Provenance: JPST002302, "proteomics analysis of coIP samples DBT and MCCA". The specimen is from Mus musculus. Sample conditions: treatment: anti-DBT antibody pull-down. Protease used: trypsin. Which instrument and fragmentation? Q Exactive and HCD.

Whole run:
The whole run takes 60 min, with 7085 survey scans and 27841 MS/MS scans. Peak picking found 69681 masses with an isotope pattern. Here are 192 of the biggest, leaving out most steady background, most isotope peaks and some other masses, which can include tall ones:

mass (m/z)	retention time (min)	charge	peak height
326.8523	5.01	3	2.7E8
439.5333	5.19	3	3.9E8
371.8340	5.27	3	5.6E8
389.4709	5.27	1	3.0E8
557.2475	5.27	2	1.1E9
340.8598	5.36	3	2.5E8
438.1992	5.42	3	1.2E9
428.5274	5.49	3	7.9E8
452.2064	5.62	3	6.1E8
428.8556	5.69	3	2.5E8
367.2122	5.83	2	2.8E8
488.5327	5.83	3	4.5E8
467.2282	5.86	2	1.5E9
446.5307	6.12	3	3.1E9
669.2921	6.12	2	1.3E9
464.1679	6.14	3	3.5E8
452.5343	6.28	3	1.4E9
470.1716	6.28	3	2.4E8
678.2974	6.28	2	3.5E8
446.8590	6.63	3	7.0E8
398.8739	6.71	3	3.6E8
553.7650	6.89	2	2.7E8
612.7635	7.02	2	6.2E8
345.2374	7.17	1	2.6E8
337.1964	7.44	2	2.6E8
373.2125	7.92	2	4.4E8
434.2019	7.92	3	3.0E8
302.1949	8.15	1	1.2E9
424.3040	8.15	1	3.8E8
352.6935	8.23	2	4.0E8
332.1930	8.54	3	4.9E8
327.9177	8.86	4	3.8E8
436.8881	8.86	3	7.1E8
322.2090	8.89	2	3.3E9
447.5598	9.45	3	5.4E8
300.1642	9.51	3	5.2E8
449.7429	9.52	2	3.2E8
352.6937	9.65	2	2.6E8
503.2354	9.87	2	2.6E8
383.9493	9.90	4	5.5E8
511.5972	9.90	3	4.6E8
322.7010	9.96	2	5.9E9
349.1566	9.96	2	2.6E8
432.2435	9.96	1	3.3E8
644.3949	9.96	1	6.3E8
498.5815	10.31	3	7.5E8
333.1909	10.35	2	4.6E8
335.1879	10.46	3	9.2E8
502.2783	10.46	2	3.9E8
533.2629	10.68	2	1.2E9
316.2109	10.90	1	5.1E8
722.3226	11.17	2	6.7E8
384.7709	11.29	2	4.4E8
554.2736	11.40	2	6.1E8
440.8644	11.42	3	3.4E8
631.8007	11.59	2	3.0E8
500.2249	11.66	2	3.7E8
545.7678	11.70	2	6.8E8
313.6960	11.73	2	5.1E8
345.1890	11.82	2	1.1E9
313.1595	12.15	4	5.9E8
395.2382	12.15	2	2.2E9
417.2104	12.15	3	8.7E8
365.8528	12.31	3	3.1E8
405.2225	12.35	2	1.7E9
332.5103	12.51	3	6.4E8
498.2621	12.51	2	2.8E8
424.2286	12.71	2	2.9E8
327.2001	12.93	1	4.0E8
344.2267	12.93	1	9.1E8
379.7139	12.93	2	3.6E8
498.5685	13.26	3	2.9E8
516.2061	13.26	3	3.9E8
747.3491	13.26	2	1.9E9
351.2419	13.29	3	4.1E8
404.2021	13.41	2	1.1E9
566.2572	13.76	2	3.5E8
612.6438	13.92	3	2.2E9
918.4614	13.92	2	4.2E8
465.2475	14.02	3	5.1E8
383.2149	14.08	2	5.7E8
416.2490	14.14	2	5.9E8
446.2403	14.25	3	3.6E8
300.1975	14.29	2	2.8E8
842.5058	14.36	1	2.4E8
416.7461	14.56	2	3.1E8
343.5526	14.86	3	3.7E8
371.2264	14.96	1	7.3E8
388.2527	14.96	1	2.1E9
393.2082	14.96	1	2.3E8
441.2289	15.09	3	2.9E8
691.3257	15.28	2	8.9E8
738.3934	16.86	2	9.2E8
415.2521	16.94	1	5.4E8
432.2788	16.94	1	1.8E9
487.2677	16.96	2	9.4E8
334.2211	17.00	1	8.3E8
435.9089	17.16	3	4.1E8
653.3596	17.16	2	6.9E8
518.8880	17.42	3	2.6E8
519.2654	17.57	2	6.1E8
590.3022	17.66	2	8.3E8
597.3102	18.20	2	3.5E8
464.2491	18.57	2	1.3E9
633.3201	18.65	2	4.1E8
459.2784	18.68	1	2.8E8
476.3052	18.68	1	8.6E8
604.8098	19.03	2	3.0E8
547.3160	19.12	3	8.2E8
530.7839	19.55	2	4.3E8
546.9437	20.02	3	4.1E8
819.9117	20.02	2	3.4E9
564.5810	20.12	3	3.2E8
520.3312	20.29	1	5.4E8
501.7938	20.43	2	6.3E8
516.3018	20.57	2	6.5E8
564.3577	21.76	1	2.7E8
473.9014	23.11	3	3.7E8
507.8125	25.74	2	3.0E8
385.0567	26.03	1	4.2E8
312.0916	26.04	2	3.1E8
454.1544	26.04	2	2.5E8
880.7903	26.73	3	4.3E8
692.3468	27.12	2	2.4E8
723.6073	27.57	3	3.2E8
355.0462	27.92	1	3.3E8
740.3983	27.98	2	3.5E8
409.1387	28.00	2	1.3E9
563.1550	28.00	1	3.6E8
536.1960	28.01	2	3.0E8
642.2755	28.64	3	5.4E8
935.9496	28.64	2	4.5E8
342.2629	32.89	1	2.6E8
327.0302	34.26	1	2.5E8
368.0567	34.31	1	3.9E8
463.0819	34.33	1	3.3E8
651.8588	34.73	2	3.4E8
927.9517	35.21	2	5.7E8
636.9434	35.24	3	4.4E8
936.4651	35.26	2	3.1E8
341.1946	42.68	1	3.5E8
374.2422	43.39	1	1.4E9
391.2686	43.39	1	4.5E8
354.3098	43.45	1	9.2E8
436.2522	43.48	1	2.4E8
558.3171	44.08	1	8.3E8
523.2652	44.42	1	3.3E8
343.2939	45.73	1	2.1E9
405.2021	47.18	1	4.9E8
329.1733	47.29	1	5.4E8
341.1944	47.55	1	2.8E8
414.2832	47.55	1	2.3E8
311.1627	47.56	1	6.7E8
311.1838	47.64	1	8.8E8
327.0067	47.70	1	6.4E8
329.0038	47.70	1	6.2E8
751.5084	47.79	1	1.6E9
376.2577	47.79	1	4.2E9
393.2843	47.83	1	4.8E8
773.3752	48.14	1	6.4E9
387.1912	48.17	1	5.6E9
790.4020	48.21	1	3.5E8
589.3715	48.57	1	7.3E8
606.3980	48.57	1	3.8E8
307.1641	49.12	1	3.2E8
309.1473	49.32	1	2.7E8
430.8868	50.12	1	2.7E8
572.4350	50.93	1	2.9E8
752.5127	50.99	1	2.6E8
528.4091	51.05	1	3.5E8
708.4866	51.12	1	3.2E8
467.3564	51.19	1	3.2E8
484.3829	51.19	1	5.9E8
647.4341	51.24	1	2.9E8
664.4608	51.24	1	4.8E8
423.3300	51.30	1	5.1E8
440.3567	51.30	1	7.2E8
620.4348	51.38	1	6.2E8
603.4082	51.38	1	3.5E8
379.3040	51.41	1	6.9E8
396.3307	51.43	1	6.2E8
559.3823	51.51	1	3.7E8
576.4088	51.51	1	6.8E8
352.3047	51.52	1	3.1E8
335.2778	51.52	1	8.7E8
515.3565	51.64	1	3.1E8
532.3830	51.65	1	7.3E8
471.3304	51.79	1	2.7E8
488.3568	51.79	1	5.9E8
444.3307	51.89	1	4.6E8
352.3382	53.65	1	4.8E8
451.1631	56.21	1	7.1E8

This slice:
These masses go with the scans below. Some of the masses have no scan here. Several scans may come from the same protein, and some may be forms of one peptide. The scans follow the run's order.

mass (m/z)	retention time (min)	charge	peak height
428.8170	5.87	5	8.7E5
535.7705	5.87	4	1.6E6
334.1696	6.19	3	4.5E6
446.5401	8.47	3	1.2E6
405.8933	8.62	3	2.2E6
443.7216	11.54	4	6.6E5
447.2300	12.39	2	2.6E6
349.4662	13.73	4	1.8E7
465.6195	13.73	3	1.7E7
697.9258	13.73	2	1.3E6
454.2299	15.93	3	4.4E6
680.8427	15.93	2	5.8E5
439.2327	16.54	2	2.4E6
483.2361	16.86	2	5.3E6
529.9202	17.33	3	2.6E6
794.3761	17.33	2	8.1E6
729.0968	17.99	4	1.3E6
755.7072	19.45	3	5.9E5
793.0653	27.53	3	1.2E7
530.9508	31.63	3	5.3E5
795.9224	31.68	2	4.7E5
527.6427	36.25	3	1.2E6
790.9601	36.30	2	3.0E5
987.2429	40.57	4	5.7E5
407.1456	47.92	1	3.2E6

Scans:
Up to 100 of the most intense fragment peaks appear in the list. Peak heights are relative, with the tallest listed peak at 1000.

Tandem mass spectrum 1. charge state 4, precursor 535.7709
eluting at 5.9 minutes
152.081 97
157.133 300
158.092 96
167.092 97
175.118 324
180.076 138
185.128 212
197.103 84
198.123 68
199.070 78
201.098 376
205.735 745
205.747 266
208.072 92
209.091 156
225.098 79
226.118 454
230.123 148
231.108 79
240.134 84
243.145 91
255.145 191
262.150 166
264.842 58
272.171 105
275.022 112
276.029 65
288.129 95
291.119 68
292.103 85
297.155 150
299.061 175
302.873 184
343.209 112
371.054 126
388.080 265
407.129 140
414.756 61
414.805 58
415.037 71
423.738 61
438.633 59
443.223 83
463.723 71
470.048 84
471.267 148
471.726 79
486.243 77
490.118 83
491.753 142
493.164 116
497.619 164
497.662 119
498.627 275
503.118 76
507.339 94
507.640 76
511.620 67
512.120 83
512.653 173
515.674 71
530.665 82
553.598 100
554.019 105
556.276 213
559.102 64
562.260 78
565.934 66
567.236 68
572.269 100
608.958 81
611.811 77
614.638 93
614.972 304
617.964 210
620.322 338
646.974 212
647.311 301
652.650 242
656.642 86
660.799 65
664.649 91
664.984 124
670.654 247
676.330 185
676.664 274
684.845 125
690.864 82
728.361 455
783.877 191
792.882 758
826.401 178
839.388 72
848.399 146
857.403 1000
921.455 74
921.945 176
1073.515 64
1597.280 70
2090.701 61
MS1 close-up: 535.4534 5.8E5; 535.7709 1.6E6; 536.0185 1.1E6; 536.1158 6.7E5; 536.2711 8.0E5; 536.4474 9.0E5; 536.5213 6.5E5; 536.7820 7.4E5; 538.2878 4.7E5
Fragment assignments: 175.12 is y1 +R | 272.17 is y2 +P | 343.21 is y3 +A | 471.27 is y4 +Q | 826.40 is y7 +PEE | 491.75 is y8++ +R | 556.28 is y9++ +E | 620.32 is y10++ +K | 684.85 is y11++ +E | 728.36 is y12++ +S | 792.88 is y13++ +E | 857.40 is y14++ +E | 921.46 is y15++ +K | 614.64 is y15+++ | 652.65 is y16+++ +N | 676.33 is y17+++ +A | 185.13 is b2 +LA | 158.09 is y1-NH3 | 255.15 is y2-NH3 | 611.81 is y10-NH3++ | 783.88 is y13-H2O++ | 848.40 is y14-H2O++ | 157.13 is a2 | 297.16 is internal-QAP | 443.22 is internal-ANKE | 676.66 is y17+++ isotope
Leading candidate: LANKEESEKERPEEQAPR
Assignment confidence: very strong

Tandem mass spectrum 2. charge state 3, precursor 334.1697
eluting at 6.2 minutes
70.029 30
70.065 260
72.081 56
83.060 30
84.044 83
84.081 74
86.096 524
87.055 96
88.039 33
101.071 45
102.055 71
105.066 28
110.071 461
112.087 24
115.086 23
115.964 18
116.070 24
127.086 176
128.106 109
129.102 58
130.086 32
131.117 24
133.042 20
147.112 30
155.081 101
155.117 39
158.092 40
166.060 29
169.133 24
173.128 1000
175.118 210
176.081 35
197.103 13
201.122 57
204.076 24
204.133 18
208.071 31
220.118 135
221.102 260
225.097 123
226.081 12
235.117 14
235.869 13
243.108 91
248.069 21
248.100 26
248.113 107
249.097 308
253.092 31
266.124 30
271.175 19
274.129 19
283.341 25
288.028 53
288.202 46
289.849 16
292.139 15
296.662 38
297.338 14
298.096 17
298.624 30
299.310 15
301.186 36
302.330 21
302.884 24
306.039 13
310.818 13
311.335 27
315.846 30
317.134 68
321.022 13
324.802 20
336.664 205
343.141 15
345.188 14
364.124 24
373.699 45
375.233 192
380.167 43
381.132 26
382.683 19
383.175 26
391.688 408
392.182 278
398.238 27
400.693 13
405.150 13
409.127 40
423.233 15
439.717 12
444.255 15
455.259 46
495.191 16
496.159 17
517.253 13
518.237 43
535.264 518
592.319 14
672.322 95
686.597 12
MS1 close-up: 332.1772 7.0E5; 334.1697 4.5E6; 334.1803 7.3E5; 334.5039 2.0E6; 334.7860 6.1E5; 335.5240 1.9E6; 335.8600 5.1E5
Fragment assignments: 175.12 is y1 +R | 288.20 is y2 +I | 375.23 is y3 +S | 535.26 is y4 +C[+57.0215] | 672.32 is y5 +H | 336.66 is y5++ | 400.69 is y6++ +Q | 201.12 is b2 +SI | 158.09 is y1-NH3 | 271.18 is y2-NH3 | 517.25 is y4-H2O | 518.24 is y4-NH3 | 391.69 is y6-H2O++ | 392.18 is y6-NH3++ | 173.13 is a2 | 301.19 is a3 | 248.07 is internal-C[+57.0215]S | 266.12 is internal-QH | 298.10 is internal-HC[+57.0215] | 84.04 is immonium Q-NH3 | 86.10 is immonium L/I | 101.07 is immonium Q | 110.07 is immonium H | 112.09 is immonium R-NH3 | 133.04 is immonium C(cam)
Leading candidate: SIQHC[+57.0215]SIR
Assignment confidence: very strong

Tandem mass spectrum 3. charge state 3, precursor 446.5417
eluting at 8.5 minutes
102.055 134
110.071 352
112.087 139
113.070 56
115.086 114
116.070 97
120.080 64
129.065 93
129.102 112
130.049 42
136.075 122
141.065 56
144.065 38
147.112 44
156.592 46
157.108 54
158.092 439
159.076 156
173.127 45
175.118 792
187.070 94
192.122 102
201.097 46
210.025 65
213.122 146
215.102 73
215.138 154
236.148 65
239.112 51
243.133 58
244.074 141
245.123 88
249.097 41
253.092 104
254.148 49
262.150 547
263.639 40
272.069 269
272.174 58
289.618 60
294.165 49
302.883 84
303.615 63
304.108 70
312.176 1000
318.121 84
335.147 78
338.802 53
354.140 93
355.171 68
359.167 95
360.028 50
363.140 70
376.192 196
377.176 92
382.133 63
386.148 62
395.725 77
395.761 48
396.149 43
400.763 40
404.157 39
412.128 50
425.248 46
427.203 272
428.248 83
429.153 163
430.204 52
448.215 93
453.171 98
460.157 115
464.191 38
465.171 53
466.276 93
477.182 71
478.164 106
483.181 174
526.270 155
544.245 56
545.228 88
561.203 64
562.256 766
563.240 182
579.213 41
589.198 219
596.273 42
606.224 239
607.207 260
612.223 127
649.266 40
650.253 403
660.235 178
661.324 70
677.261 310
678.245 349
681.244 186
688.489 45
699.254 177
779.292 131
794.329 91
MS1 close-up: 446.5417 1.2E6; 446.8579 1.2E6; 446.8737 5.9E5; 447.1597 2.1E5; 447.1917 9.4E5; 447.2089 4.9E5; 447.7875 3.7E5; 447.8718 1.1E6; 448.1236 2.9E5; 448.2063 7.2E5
Fragment assignments: 175.12 is y1 +R | 312.18 is y2 +H | 156.59 is y2++ | 427.20 is y3 +D | 526.27 is y4 +V | 263.64 is y4++ | 354.14 is b3 +DTH | 483.18 is b4 +E | 612.22 is b5 +E | 699.25 is b6 +S | 157.11 is y1-H2O | 158.09 is y1-NH3 | 294.17 is y2-H2O | 465.17 is b4-H2O | 681.24 is b6-H2O | 794.33 is b7-H2O | 396.15 is internal-HEE | 102.06 is immonium E | 110.07 is immonium H | 112.09 is immonium R-NH3
Leading candidate: DTHEESLVDHR
Assignment confidence: very strong

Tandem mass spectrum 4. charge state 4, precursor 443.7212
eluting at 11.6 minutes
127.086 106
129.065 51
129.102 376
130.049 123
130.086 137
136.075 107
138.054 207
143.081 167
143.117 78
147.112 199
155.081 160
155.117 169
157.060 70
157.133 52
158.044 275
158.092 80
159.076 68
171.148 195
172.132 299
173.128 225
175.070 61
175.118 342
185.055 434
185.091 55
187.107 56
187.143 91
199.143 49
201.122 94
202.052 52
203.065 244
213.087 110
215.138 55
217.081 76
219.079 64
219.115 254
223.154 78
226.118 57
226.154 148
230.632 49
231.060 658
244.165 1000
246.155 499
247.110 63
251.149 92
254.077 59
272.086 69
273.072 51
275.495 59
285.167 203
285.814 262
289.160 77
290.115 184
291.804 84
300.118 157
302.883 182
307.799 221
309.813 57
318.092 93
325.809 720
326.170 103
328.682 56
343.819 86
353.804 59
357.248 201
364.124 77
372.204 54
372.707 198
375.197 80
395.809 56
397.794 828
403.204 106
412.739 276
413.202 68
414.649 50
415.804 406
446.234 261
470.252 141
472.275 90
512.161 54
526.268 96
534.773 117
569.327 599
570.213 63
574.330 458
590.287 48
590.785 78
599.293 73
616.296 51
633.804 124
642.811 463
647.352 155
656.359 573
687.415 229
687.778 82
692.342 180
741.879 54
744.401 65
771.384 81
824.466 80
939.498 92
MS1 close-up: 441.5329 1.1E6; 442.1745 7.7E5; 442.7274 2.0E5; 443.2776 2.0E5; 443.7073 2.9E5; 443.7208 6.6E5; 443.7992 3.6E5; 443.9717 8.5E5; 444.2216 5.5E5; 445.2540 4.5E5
Fragment assignments: 175.12 is y1 +R | 246.16 is y2 +A | 375.20 is y3 +E | 446.23 is y4 +A | 574.33 is y5 +K | 687.42 is y6 +L | 824.47 is y7 +H | 412.74 is y7++ | 275.50 is y7+++ | 939.50 is y8 +D | 470.25 is y8++ | 534.77 is y9++ +E | 599.29 is y10++ +E | 642.81 is y11++ +S | 692.34 is y12++ +V | 741.88 is y13++ +V | 143.08 is b2 +AA | 290.12 is b3 +M[+15.9949] | 158.09 is y1-NH3 | 590.29 is y10-H2O++ | 590.79 is y10-NH3++ | 633.80 is y11-H2O++ | 226.12 is b3-CH4SO
Leading candidate: AAM[+15.9949]VVSEEDHLKAEAR
Assignment confidence: very strong

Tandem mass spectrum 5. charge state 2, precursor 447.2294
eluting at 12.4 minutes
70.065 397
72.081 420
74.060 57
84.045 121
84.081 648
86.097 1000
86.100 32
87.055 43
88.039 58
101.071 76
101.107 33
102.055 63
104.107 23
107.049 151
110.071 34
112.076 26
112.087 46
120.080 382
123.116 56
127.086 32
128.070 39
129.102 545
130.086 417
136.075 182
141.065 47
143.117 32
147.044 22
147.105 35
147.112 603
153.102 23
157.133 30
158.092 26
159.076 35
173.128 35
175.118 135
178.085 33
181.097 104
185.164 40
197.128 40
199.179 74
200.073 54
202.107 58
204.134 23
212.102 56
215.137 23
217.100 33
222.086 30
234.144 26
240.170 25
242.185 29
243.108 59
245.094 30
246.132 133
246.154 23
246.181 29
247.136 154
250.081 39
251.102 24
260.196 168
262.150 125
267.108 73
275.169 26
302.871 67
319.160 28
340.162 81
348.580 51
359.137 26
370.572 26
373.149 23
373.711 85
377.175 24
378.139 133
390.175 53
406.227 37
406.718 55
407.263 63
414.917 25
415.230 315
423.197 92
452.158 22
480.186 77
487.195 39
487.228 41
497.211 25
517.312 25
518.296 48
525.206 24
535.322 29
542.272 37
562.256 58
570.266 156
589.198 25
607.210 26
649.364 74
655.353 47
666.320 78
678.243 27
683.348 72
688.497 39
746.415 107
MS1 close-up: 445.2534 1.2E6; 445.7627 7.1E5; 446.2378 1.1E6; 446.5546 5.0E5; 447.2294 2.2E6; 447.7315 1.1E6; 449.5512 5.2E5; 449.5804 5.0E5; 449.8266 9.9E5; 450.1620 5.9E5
Fragment assignments: 147.11 is y1 +K | 260.20 is y2 +L | 407.26 is y3 +F | 535.32 is y4 +Q | 649.36 is y5 +N | 746.42 is y6 +P | 373.71 is y6++ | 245.09 is b2 +M[+15.9949]P | 359.14 is b3 +N | 487.20 is b4 +Q | 129.10 is y1-H2O | 130.09 is y1-NH3 | 242.19 is y2-H2O | 517.31 is y4-H2O | 518.30 is y4-NH3 | 181.10 is b2-CH4SO | 423.20 is b4-CH4SO | 570.27 is b5-CH4SO | 683.35 is b6-CH4SO | 217.10 is a2 | 415.23 is p-CH4SO++ | 340.16 is internal-PNQ | 390.18 is internal-NQF | 487.23 is internal-PNQF | 70.07 is immonium P | 84.05 is immonium Q-NH3 | 84.08 is immonium K-NH3 | 86.10 is immonium L/I | 87.06 is immonium N | 101.07 is immonium Q | 101.11 is immonium K | 120.08 is immonium F
Leading candidate: M[+15.9949]PNQFLK
Assignment confidence: very strong

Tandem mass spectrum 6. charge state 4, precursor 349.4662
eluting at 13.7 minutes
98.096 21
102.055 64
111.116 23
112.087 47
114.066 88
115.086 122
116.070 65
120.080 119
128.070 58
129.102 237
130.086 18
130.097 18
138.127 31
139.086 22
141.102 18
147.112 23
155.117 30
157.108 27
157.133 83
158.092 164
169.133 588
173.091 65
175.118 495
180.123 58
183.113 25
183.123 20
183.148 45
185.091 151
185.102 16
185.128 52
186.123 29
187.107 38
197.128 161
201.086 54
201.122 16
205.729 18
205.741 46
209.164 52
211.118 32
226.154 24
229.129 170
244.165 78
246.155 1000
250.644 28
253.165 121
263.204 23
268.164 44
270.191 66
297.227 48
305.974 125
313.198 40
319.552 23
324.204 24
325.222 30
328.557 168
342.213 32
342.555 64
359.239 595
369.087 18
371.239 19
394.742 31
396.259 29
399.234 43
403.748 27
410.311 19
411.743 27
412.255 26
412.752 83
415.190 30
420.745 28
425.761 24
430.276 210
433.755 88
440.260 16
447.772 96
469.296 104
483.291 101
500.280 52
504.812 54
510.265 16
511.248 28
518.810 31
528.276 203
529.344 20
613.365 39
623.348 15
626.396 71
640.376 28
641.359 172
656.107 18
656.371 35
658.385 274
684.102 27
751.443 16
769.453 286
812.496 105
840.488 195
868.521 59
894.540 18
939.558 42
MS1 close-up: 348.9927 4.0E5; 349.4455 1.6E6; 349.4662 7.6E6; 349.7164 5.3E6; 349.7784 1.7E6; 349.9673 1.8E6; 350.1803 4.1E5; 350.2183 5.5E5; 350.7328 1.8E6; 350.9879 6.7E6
Fragment assignments: 175.12 is y1 +R | 246.16 is y2 +A | 359.24 is y3 +L | 180.12 is y3++ | 430.28 is y4 +A | 529.34 is y5 +V | 626.40 is y6 +P | 270.19 is b2 +LR | 399.23 is b3 +E | 528.28 is b4 +E | 641.36 is b5 +L | 769.45 is b6 +K | 433.76 is b7++ +P | 483.29 is b8++ +V | 518.81 is b9++ +A | 157.11 is y1-H2O | 158.09 is y1-NH3 | 229.13 is y2-NH3 | 342.21 is y3-NH3 | 253.17 is b2-NH3 | 510.27 is b4-H2O | 511.25 is b4-NH3 | 623.35 is b5-H2O | 751.44 is b6-H2O | 371.24 is a3 | 500.28 is a4 | 613.37 is a5 | 157.13 is internal-AL-CO | 169.13 is internal-PV-CO | 185.13 is internal-AL | 197.13 is internal-PV | 226.15 is internal-KP | 268.16 is internal-PVA | 325.22 is internal-KPV | 396.26 is internal-KPVA | 415.19 is internal-REE | 102.06 is immonium E | 112.09 is immonium R-NH3
Leading candidate: LREELKPVALAR
Assignment confidence: very strong

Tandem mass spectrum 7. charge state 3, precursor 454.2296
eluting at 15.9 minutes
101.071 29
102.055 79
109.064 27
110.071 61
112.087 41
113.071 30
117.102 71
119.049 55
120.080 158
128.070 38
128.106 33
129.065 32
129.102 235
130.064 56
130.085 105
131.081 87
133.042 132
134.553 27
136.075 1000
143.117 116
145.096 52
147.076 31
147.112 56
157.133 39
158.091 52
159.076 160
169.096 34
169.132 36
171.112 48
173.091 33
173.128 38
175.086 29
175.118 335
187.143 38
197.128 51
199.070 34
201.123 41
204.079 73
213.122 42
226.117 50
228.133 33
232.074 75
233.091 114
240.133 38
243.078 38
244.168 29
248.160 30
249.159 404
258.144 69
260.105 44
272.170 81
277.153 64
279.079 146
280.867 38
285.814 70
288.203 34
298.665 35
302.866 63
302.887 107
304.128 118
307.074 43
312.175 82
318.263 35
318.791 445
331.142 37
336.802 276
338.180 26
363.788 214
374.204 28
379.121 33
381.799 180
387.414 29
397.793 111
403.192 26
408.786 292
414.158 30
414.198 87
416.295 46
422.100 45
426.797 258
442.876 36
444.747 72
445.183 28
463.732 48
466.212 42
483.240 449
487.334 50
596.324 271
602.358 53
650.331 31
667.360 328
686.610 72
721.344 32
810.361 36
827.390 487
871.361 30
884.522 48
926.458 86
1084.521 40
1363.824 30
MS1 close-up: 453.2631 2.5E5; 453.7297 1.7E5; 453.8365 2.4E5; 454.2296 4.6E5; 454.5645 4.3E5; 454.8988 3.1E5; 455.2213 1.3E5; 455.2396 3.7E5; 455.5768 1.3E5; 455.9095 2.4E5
Fragment assignments: 175.12 is y1 +R | 312.18 is y2 +H | 483.24 is y4 +GN | 596.32 is y5 +L | 298.67 is y5++ | 667.36 is y6 +A | 827.39 is y7 +C[+57.0215] | 414.20 is y7++ | 926.46 is y8 +V | 463.73 is y8++ | 1084.52 is y10 +SA | 277.15 is b2 +LY | 158.09 is y1-NH3 | 466.21 is y4-NH3 | 650.33 is y6-NH3 | 810.36 is y7-NH3 | 249.16 is a2 | 240.13 is internal-SAV-H2O | 258.14 is internal-SAV | 331.14 is internal-AVC[+57.0215] | 110.07 is immonium H | 112.09 is immonium R-NH3 | 133.04 is immonium C(cam) | 136.08 is immonium Y
Leading candidate: LYSAVC[+57.0215]ALGNHR
Assignment confidence: very strong

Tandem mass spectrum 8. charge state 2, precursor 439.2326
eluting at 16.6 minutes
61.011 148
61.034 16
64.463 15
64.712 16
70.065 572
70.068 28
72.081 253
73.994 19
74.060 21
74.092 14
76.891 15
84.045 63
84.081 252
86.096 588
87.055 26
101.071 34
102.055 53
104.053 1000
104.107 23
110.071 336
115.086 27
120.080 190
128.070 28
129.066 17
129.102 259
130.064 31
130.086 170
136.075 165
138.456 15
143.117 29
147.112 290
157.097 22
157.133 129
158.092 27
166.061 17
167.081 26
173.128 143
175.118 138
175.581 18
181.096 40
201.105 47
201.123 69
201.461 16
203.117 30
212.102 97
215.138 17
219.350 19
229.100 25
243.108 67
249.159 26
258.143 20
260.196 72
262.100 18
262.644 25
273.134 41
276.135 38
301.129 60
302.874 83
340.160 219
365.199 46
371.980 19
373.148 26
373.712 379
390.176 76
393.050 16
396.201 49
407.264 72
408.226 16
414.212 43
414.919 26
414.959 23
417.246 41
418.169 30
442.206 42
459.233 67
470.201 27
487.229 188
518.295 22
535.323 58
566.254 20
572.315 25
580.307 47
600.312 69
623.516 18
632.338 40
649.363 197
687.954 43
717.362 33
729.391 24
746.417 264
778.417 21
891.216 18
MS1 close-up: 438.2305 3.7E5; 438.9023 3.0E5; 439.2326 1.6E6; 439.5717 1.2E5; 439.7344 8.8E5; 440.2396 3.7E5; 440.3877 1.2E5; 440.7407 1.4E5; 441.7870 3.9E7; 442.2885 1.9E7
Compared with scan 5, the neutral mass is about 15.99 Da lighter. The peaks in common include scan 5's y1, y2, y3, y4, y5, y6 and y6++. Moved by the same mass: that scan's b2 to 229.10.
Fragment assignments: 147.11 is y1 +K | 260.20 is y2 +L | 407.26 is y3 +F | 535.32 is y4 +Q | 649.36 is y5 +N | 746.42 is y6 +P | 373.71 is y6++ | 229.10 is b2 +MP | 129.10 is y1-H2O | 130.09 is y1-NH3 | 518.30 is y4-NH3 | 632.34 is y5-NH3 | 729.39 is y6-NH3 | 365.20 is y6-NH3++ | 201.11 is a2 | 212.10 is internal-PN | 243.11 is internal-NQ | 276.14 is internal-QF | 340.16 is internal-PNQ | 390.18 is internal-NQF | 487.23 is internal-PNQF | 600.31 is internal-PNQFL | 70.07 is immonium P | 84.05 is immonium Q-NH3 | 84.08 is immonium K-NH3 | 86.10 is immonium L/I | 87.06 is immonium N | 101.07 is immonium Q | 104.05 is immonium M | 120.08 is immonium F
Leading candidate: MPNQFLK
Assignment confidence: very strong

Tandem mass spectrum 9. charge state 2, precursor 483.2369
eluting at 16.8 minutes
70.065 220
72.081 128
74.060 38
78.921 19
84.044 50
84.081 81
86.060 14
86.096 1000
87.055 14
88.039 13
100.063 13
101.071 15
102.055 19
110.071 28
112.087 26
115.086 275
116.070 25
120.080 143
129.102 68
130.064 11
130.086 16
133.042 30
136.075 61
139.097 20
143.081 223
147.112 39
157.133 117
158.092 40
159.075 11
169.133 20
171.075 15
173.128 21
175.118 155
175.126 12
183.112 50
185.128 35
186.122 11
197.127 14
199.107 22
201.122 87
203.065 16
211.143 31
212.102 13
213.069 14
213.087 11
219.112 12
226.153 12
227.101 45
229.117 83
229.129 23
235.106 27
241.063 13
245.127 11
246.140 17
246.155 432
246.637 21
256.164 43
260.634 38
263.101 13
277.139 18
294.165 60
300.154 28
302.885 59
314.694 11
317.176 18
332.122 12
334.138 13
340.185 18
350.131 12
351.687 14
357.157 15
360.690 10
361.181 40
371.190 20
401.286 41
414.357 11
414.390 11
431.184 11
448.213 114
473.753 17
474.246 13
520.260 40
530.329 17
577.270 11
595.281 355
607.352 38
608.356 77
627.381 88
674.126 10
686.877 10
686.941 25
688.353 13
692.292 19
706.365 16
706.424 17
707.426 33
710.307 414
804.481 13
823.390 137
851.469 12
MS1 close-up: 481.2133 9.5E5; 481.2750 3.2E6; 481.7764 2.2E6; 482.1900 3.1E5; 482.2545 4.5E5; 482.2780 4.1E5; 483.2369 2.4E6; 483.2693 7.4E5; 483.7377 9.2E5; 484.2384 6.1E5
Fragment assignments: 175.12 is y1 +R | 246.16 is y2 +A | 361.18 is y3 +D | 448.21 is y4 +S | 595.28 is y5 +F | 710.31 is y6 +D | 823.39 is y7 +L | 143.08 is b2 +AA | 256.16 is b3 +L | 371.19 is b4 +D | 158.09 is y1-NH3 | 229.13 is y2-NH3 | 431.18 is y4-NH3 | 577.27 is y5-H2O | 692.29 is y6-H2O | 115.09 is a2 | 157.13 is internal-AL-CO | 185.13 is internal-AL | 201.12 is internal-LD-CO | 203.07 is internal-SD | 229.12 is internal-LD | 235.11 is internal-FS | 263.10 is internal-DF | 300.15 is internal-ALD | 332.12 is internal-DFS-H2O | 350.13 is internal-DFS | 86.10 is immonium L/I | 88.04 is immonium D | 112.09 is immonium R-NH3 | 120.08 is immonium F
Leading candidate: AALDFSDAR
Assignment confidence: very strong

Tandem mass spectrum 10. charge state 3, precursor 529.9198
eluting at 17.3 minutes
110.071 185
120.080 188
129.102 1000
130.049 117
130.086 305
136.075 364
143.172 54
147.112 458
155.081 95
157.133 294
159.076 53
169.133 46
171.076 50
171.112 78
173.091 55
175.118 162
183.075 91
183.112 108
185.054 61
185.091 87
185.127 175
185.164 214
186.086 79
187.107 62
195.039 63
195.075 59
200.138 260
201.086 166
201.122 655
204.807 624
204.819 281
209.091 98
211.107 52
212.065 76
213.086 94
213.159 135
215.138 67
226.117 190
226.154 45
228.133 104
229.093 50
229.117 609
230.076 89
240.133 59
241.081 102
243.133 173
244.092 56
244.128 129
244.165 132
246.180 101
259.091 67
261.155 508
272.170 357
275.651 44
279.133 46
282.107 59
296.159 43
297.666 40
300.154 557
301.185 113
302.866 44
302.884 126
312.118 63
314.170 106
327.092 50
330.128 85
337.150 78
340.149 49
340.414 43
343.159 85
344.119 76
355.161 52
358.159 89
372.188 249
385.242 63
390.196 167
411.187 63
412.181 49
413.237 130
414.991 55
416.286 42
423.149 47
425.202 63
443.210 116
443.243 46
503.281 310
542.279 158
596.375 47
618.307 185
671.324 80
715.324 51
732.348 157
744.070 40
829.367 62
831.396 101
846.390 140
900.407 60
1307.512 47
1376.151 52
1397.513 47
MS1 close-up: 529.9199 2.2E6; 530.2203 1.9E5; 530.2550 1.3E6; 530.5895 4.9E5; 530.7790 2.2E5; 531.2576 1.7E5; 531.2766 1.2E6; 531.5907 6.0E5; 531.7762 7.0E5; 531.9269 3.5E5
Fragment assignments: 147.11 is y1 +K | 261.16 is y2 +N | 390.20 is y3 +E | 503.28 is y4 +L | 618.31 is y5 +D | 732.35 is y6 +N | 846.39 is y7 +N | 229.12 is b2 +VQ[+0.9840] | 300.15 is b3 +A | 413.24 is b4 +L | 542.28 is b5 +E | 671.32 is b6 +E | 129.10 is y1-H2O | 130.09 is y1-NH3 | 244.13 is y2-NH3 | 372.19 is y3-H2O | 715.32 is y6-NH3 | 829.37 is y7-NH3 | 900.41 is y8-NH3 | 211.11 is b2-H2O | 201.12 is a2 | 385.24 is a4 | 312.12 is internal-EEA-H2O | 314.17 is internal-Q[+0.9840]AL | 330.13 is internal-EEA | 340.15 is internal-DLE-H2O | 343.16 is internal-NDL | 344.12 is internal-NND | 358.16 is internal-DLE | 443.21 is internal-Q[+0.9840]ALE
Leading candidate: VQ[+0.9840]ALEEANNDLENK
Assignment confidence: very strong

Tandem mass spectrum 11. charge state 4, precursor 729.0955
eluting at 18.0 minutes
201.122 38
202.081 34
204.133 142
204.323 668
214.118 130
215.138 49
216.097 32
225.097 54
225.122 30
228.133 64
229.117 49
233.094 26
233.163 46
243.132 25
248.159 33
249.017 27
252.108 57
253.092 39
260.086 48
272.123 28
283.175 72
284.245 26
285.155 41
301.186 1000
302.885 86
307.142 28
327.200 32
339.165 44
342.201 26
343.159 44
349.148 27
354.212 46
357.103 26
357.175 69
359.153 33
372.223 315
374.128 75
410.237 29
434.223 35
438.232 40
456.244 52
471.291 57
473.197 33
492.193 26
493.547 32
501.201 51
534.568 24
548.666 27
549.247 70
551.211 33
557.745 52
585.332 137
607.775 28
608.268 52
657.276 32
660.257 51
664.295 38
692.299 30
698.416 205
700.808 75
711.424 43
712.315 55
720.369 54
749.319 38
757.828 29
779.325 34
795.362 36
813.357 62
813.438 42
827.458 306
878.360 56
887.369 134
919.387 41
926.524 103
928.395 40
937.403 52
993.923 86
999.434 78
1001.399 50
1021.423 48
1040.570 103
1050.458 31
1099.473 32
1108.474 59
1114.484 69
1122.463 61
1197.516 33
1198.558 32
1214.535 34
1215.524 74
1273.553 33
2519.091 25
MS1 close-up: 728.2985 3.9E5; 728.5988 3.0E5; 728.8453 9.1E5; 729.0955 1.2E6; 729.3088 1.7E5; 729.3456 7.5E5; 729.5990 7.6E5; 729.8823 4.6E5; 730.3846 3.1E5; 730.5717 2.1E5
Fragment assignments: 204.13 is y2 +GK | 301.19 is y3 +P | 372.22 is y4 +A | 471.29 is y5 +V | 585.33 is y6 +N | 698.42 is y7 +I | 827.46 is y8 +E | 926.52 is y9 +V | 1040.57 is y10 +N | 252.11 is b2 +NH | 1001.40 is b8 | 501.20 is b8++ | 1114.48 is b9 +L | 557.75 is b9++ | 1215.52 is b10 +T | 608.27 is b10++ | 700.81 is b12++ +GQ | 757.83 is b13++ +N | 534.57 is b14+++ +S | 887.37 is b16++ +GD | 993.92 is b18++ +VN | 283.18 is y3-H2O | 354.21 is y4-H2O | 937.40 is b8-CH4SO | 492.19 is b8-H2O++ | 1197.52 is b10-H2O | 692.30 is b12-NH3++ | 749.32 is b13-NH3++ | 878.36 is b16-H2O++ | 928.40 is b17-NH3++ | 1099.47 is b20-NH3++ | 201.12 is internal-VE-CO | 202.08 is internal-NS | 214.12 is internal-VN | 215.14 is internal-LT | 228.13 is internal-IN | 229.12 is internal-VE | 243.13 is internal-Q[+0.9840]L | 260.09 is internal-SGD | 272.12 is internal-GDV | 285.16 is internal-NVA | 327.20 is internal-INV | 339.17 is internal-EIN-H2O | 342.20 is internal-VEI | 343.16 is internal-NVE | 357.18 is internal-EIN | 359.15 is internal-SGDV | 374.13 is internal-NSGD | 456.24 is internal-NVEI
Leading candidate: NHKEEM[+15.9949]SQ[+0.9840]LTGQNSGDVNVEINVAPGK with an M+1 precursor
Assignment confidence: strong

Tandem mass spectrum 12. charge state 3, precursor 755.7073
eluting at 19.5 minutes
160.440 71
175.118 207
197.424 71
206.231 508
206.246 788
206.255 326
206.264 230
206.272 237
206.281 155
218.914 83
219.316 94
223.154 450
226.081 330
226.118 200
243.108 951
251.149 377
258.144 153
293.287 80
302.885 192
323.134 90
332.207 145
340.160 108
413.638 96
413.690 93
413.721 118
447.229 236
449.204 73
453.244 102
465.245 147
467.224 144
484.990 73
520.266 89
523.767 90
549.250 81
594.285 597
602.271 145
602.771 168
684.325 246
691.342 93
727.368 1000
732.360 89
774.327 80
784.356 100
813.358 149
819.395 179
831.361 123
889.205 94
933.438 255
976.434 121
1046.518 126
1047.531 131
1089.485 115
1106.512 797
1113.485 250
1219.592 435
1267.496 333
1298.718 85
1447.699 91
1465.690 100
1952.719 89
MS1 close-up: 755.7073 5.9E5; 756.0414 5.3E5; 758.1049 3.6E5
Fragment assignments: 732.36 is y6 | 819.40 is y7 +S | 933.44 is y8 +N | 467.22 is y8++ | 1046.52 is y9 +L | 523.77 is y9++ | 1047.53 is b9 | 1219.59 is b11 +TA
Leading candidate: LMNESLM[+15.9949]LVTALNSHIGYDK
Assignment confidence: very weak
Other contenders: LM[+15.9949]NESLMLVTALNSHIGYDK - very weak
Positional isomers that this scan does not fully resolve.

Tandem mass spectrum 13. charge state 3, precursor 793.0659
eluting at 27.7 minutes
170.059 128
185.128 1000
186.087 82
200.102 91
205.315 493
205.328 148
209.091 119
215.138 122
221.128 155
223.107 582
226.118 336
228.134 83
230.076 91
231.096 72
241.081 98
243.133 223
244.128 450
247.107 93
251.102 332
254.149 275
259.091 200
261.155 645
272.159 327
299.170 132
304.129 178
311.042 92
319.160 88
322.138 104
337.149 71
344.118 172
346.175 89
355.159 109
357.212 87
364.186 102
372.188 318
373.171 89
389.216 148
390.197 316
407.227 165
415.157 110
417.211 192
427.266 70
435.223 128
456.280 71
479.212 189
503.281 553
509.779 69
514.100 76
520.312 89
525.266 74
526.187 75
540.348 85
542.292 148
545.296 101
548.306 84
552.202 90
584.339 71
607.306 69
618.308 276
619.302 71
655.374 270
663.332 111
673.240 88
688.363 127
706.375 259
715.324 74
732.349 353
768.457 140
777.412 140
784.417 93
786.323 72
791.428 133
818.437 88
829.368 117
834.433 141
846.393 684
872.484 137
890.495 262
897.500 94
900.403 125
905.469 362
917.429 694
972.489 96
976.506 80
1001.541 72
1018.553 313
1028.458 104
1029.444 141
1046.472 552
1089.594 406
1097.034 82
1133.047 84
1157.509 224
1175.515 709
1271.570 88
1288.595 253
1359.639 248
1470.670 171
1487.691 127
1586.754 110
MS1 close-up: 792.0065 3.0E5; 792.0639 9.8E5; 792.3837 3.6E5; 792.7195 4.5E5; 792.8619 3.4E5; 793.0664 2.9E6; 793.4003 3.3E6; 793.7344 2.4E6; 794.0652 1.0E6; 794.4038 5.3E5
Against scan 10, the neutral mass is about 789.44 Da heavier. Shared peaks include scan 10's y2, y3, y4, y5, y6 and y7. Moved by the same mass: scan 10's b2 to 1018.55 (b9 here), b3 to 1089.59 (b10 here).
Fragment assignments: 261.16 is y2 +NK | 390.20 is y3 +E | 503.28 is y4 +L | 618.31 is y5 +D | 732.35 is y6 +N | 846.39 is y7 +N | 917.43 is y8 +A | 1046.47 is y9 +E | 1175.52 is y10 +E | 1288.60 is y11 +L | 1359.64 is y12 +A | 1487.69 is y13 +Q | 1586.75 is y14 +V | 1097.03 is y19++ | 185.13 is b2 +LA | 272.16 is b3 +S | 435.22 is b4 +Y | 548.31 is b5 +L | 663.33 is b6 +D | 791.43 is b7 +K | 890.50 is b8 +V | 1018.55 is b9 +Q | 509.78 is b9++ | 1089.59 is b10 +A | 545.30 is b10++ | 244.13 is y2-NH3 | 372.19 is y3-H2O | 373.17 is y3-NH3 | 715.32 is y6-NH3 | 829.37 is y7-NH3 | 900.40 is y8-NH3 | 1028.46 is y9-H2O | 1029.44 is y9-NH3 | 1157.51 is y10-H2O | 1271.57 is y11-NH3 | 1470.67 is y13-NH3 | 254.15 is b3-H2O | 417.21 is b4-H2O | 872.48 is b8-H2O | 407.23 is a4 | 520.31 is a5 | 186.09 is internal-AN | 200.10 is internal-QA | 215.14 is internal-LE-CO | 223.11 is internal-SY-CO | 228.13 is internal-VQ | 230.08 is internal-ND | 231.10 is internal-EE-CO | 241.08 is internal-EE-H2O | 243.13 is internal-LE | 251.10 is internal-SY | 259.09 is internal-EE | 299.17 is internal-VQA | 304.13 is internal-ASY-H2O | 322.14 is internal-ASY | 344.12 is internal-NND | 346.18 is internal-SYL-H2O | 357.21 is internal-LDK | 364.19 is internal-SYL | 415.16 is internal-ANND | 427.27 is internal-KVQA | 456.28 is internal-LDKV | 479.21 is internal-SYLD
Leading candidate: LASYLDKVQALEEANNDLENK
Assignment confidence: very strong

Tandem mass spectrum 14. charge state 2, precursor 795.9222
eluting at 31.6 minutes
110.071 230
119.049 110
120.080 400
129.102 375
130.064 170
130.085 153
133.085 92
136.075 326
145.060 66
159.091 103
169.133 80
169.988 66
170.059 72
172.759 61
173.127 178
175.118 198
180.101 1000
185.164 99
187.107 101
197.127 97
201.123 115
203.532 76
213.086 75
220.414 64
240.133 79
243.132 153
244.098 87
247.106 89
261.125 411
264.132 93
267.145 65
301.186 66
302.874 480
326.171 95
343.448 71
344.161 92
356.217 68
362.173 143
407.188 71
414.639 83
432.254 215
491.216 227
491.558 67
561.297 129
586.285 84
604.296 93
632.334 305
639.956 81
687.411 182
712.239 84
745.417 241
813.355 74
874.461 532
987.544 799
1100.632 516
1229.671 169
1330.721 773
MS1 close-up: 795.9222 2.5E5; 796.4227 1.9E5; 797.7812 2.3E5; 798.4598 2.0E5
Fragment assignments: 175.12 is y1 +R | 432.25 is y4 +SGI | 561.30 is y5 +E | 632.33 is y6 +A | 745.42 is y7 +L | 874.46 is y8 +E | 987.54 is y9 +I | 1100.63 is y10 +I | 1229.67 is y11 +E | 1330.72 is y12 +T | 261.13 is b2 +LM[+15.9949] | 362.17 is b3 +T | 491.22 is b4 +E | 604.30 is b5 +I | 197.13 is b2-CH4SO | 344.16 is b3-H2O | 586.29 is b5-H2O | 145.06 is internal-SG | 243.13 is internal-EI | 356.22 is internal-EII
Leading candidate: LM[+15.9949]TEIIELAESGIR
Assignment confidence: very strong

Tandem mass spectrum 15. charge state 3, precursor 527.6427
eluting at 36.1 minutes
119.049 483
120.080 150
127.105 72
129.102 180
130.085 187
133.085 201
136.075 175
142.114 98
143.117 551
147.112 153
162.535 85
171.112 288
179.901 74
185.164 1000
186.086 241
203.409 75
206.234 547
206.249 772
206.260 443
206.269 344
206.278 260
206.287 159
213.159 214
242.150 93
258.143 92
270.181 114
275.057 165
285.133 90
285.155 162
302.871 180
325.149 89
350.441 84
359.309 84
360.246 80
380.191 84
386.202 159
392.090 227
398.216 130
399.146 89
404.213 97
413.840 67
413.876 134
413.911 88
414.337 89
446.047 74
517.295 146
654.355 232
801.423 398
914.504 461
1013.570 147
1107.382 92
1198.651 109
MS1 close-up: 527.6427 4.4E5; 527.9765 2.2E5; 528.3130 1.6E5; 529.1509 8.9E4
Fragment assignments: 147.11 is y1 +K | 404.21 is y3 +EQ | 517.30 is y4 +L | 654.36 is y5 +H | 801.42 is y6 +F | 914.50 is y7 +L | 1013.57 is y8 +V | 1198.65 is y10 +AN | 213.16 is b2 +VL | 270.18 is b3 +G | 129.10 is y1-H2O | 130.09 is y1-NH3 | 258.14 is y2-NH3 | 386.20 is y3-H2O | 185.16 is a2 | 242.15 is internal-GIA | 285.16 is internal-ANV | 380.19 is internal-HLE | 398.22 is internal-LFH | 120.08 is immonium F
Leading candidate: VLGIANVLFHLEQK
Assignment confidence: very strong

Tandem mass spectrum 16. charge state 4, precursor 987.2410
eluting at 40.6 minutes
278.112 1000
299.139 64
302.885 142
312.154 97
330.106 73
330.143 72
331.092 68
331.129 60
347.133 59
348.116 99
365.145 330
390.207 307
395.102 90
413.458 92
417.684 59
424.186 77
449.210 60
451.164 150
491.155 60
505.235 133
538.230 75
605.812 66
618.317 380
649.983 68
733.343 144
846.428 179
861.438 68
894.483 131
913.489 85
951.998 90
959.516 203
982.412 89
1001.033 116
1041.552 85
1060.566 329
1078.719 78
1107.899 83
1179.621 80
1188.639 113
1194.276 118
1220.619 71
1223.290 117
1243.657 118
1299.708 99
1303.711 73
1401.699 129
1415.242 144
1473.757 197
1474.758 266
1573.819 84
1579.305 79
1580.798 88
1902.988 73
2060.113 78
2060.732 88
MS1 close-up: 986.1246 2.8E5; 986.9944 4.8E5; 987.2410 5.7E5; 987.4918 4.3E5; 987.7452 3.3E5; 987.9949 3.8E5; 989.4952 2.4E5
Fragment assignments: 390.21 is y3 +NTR | 505.24 is y4 +D | 618.32 is y5 +I | 733.34 is y6 +D | 846.43 is y7 +L | 959.52 is y8 +L | 1060.57 is y9 +T | 1188.64 is y10 +K | 1303.71 is y11 +N[+0.9840] | 1474.76 is y13 +GN | 1573.82 is y14 +V | 894.48 is y16++ +LT | 1902.99 is y17 +D | 952.00 is y17++ | 1179.62 is y21++ | 1243.66 is y22++ +K | 1415.24 is y25++ +DDL | 1579.31 is y28++ +NTI | 1194.28 is y31+++ +PYY | 1223.29 is y32+++ +S | 278.11 is b2 +NY | 365.15 is b3 +S | 347.13 is b3-H2O | 348.12 is b3-NH3 | 424.19 is internal-PYY | 538.23 is internal-PYYN
Leading candidate: NYSPYYNTIDDLKDQIVDLTVGNN[+0.9840]KTLLDIDNTR with an M+1 precursor
Assignment confidence: strong

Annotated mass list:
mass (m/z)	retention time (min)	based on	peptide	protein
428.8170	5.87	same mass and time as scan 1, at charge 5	LANKEESEKERPEEQAPR	Ryr2
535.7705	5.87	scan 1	LANKEESEKERPEEQAPR	Ryr2
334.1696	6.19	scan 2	SIQHC[+57.0215]SIR	Fbn1
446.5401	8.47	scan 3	DTHEESLVDHR	Prune2
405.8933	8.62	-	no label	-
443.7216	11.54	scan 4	AAM[+15.9949]VVSEEDHLKAEAR	Ryr2
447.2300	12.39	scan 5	M[+15.9949]PNQFLK	Ryr2
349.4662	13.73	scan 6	LREELKPVALAR	Dbt
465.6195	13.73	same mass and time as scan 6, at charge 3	LREELKPVALAR	Dbt
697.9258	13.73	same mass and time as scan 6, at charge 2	LREELKPVALAR	Dbt
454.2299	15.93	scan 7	LYSAVC[+57.0215]ALGNHR	Ryr2
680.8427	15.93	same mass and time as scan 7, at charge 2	LYSAVC[+57.0215]ALGNHR	Ryr2
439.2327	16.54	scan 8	MPNQFLK	Ryr2
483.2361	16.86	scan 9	AALDFSDAR	Ryr2
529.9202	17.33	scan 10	VQ[+0.9840]ALEEANNDLENK	KRT9 of Homo sapiens (or a close relative), a contaminant
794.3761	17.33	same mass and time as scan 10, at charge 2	VQ[+0.9840]ALEEANNDLENK	KRT9 of Homo sapiens (or a close relative), a contaminant
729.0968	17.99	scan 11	NHKEEM[+15.9949]SQ[+0.9840]LTGQNSGDVNVEINVAPGK with an M+1 precursor	KRT9 of Homo sapiens (or a close relative), a contaminant
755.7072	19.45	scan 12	LMNESLM[+15.9949]LVTALNSHIGYDK (only a guess)	-
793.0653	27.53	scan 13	LASYLDKVQALEEANNDLENK	KRT9 of Homo sapiens (or a close relative), a contaminant
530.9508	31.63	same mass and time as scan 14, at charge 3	LM[+15.9949]TEIIELAESGIR	Ryr2
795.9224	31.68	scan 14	LM[+15.9949]TEIIELAESGIR	Ryr2
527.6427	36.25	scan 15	VLGIANVLFHLEQK	Ryr2
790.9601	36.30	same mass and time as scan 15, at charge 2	VLGIANVLFHLEQK	Ryr2
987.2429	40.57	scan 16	NYSPYYNTIDDLKDQIVDLTVGNN[+0.9840]KTLLDIDNTR with an M+1 precursor	KRT9 of Homo sapiens (or a close relative), a contaminant
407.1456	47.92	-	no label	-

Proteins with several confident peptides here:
- Scans 1, 4, 5, 7, 8, 9, 14 and 15: 7 peptides of Ryanodine receptor 2 (Ryr2, E9Q401). These scans cover residues 1600-1606, 1661-1672, 3213-3226, 3329-3344, 3550-3563, 4214-4231 and 4674-4682 of its 4966 residues.
- Scans 10, 11, 13 and 16: 4 peptides of Keratin, type I cytoskeletal 9 (KRT9, P35527, Homo sapiens), a common contaminant. These scans cover residues 164-184, 200-233 and 291-317 of its 623 residues.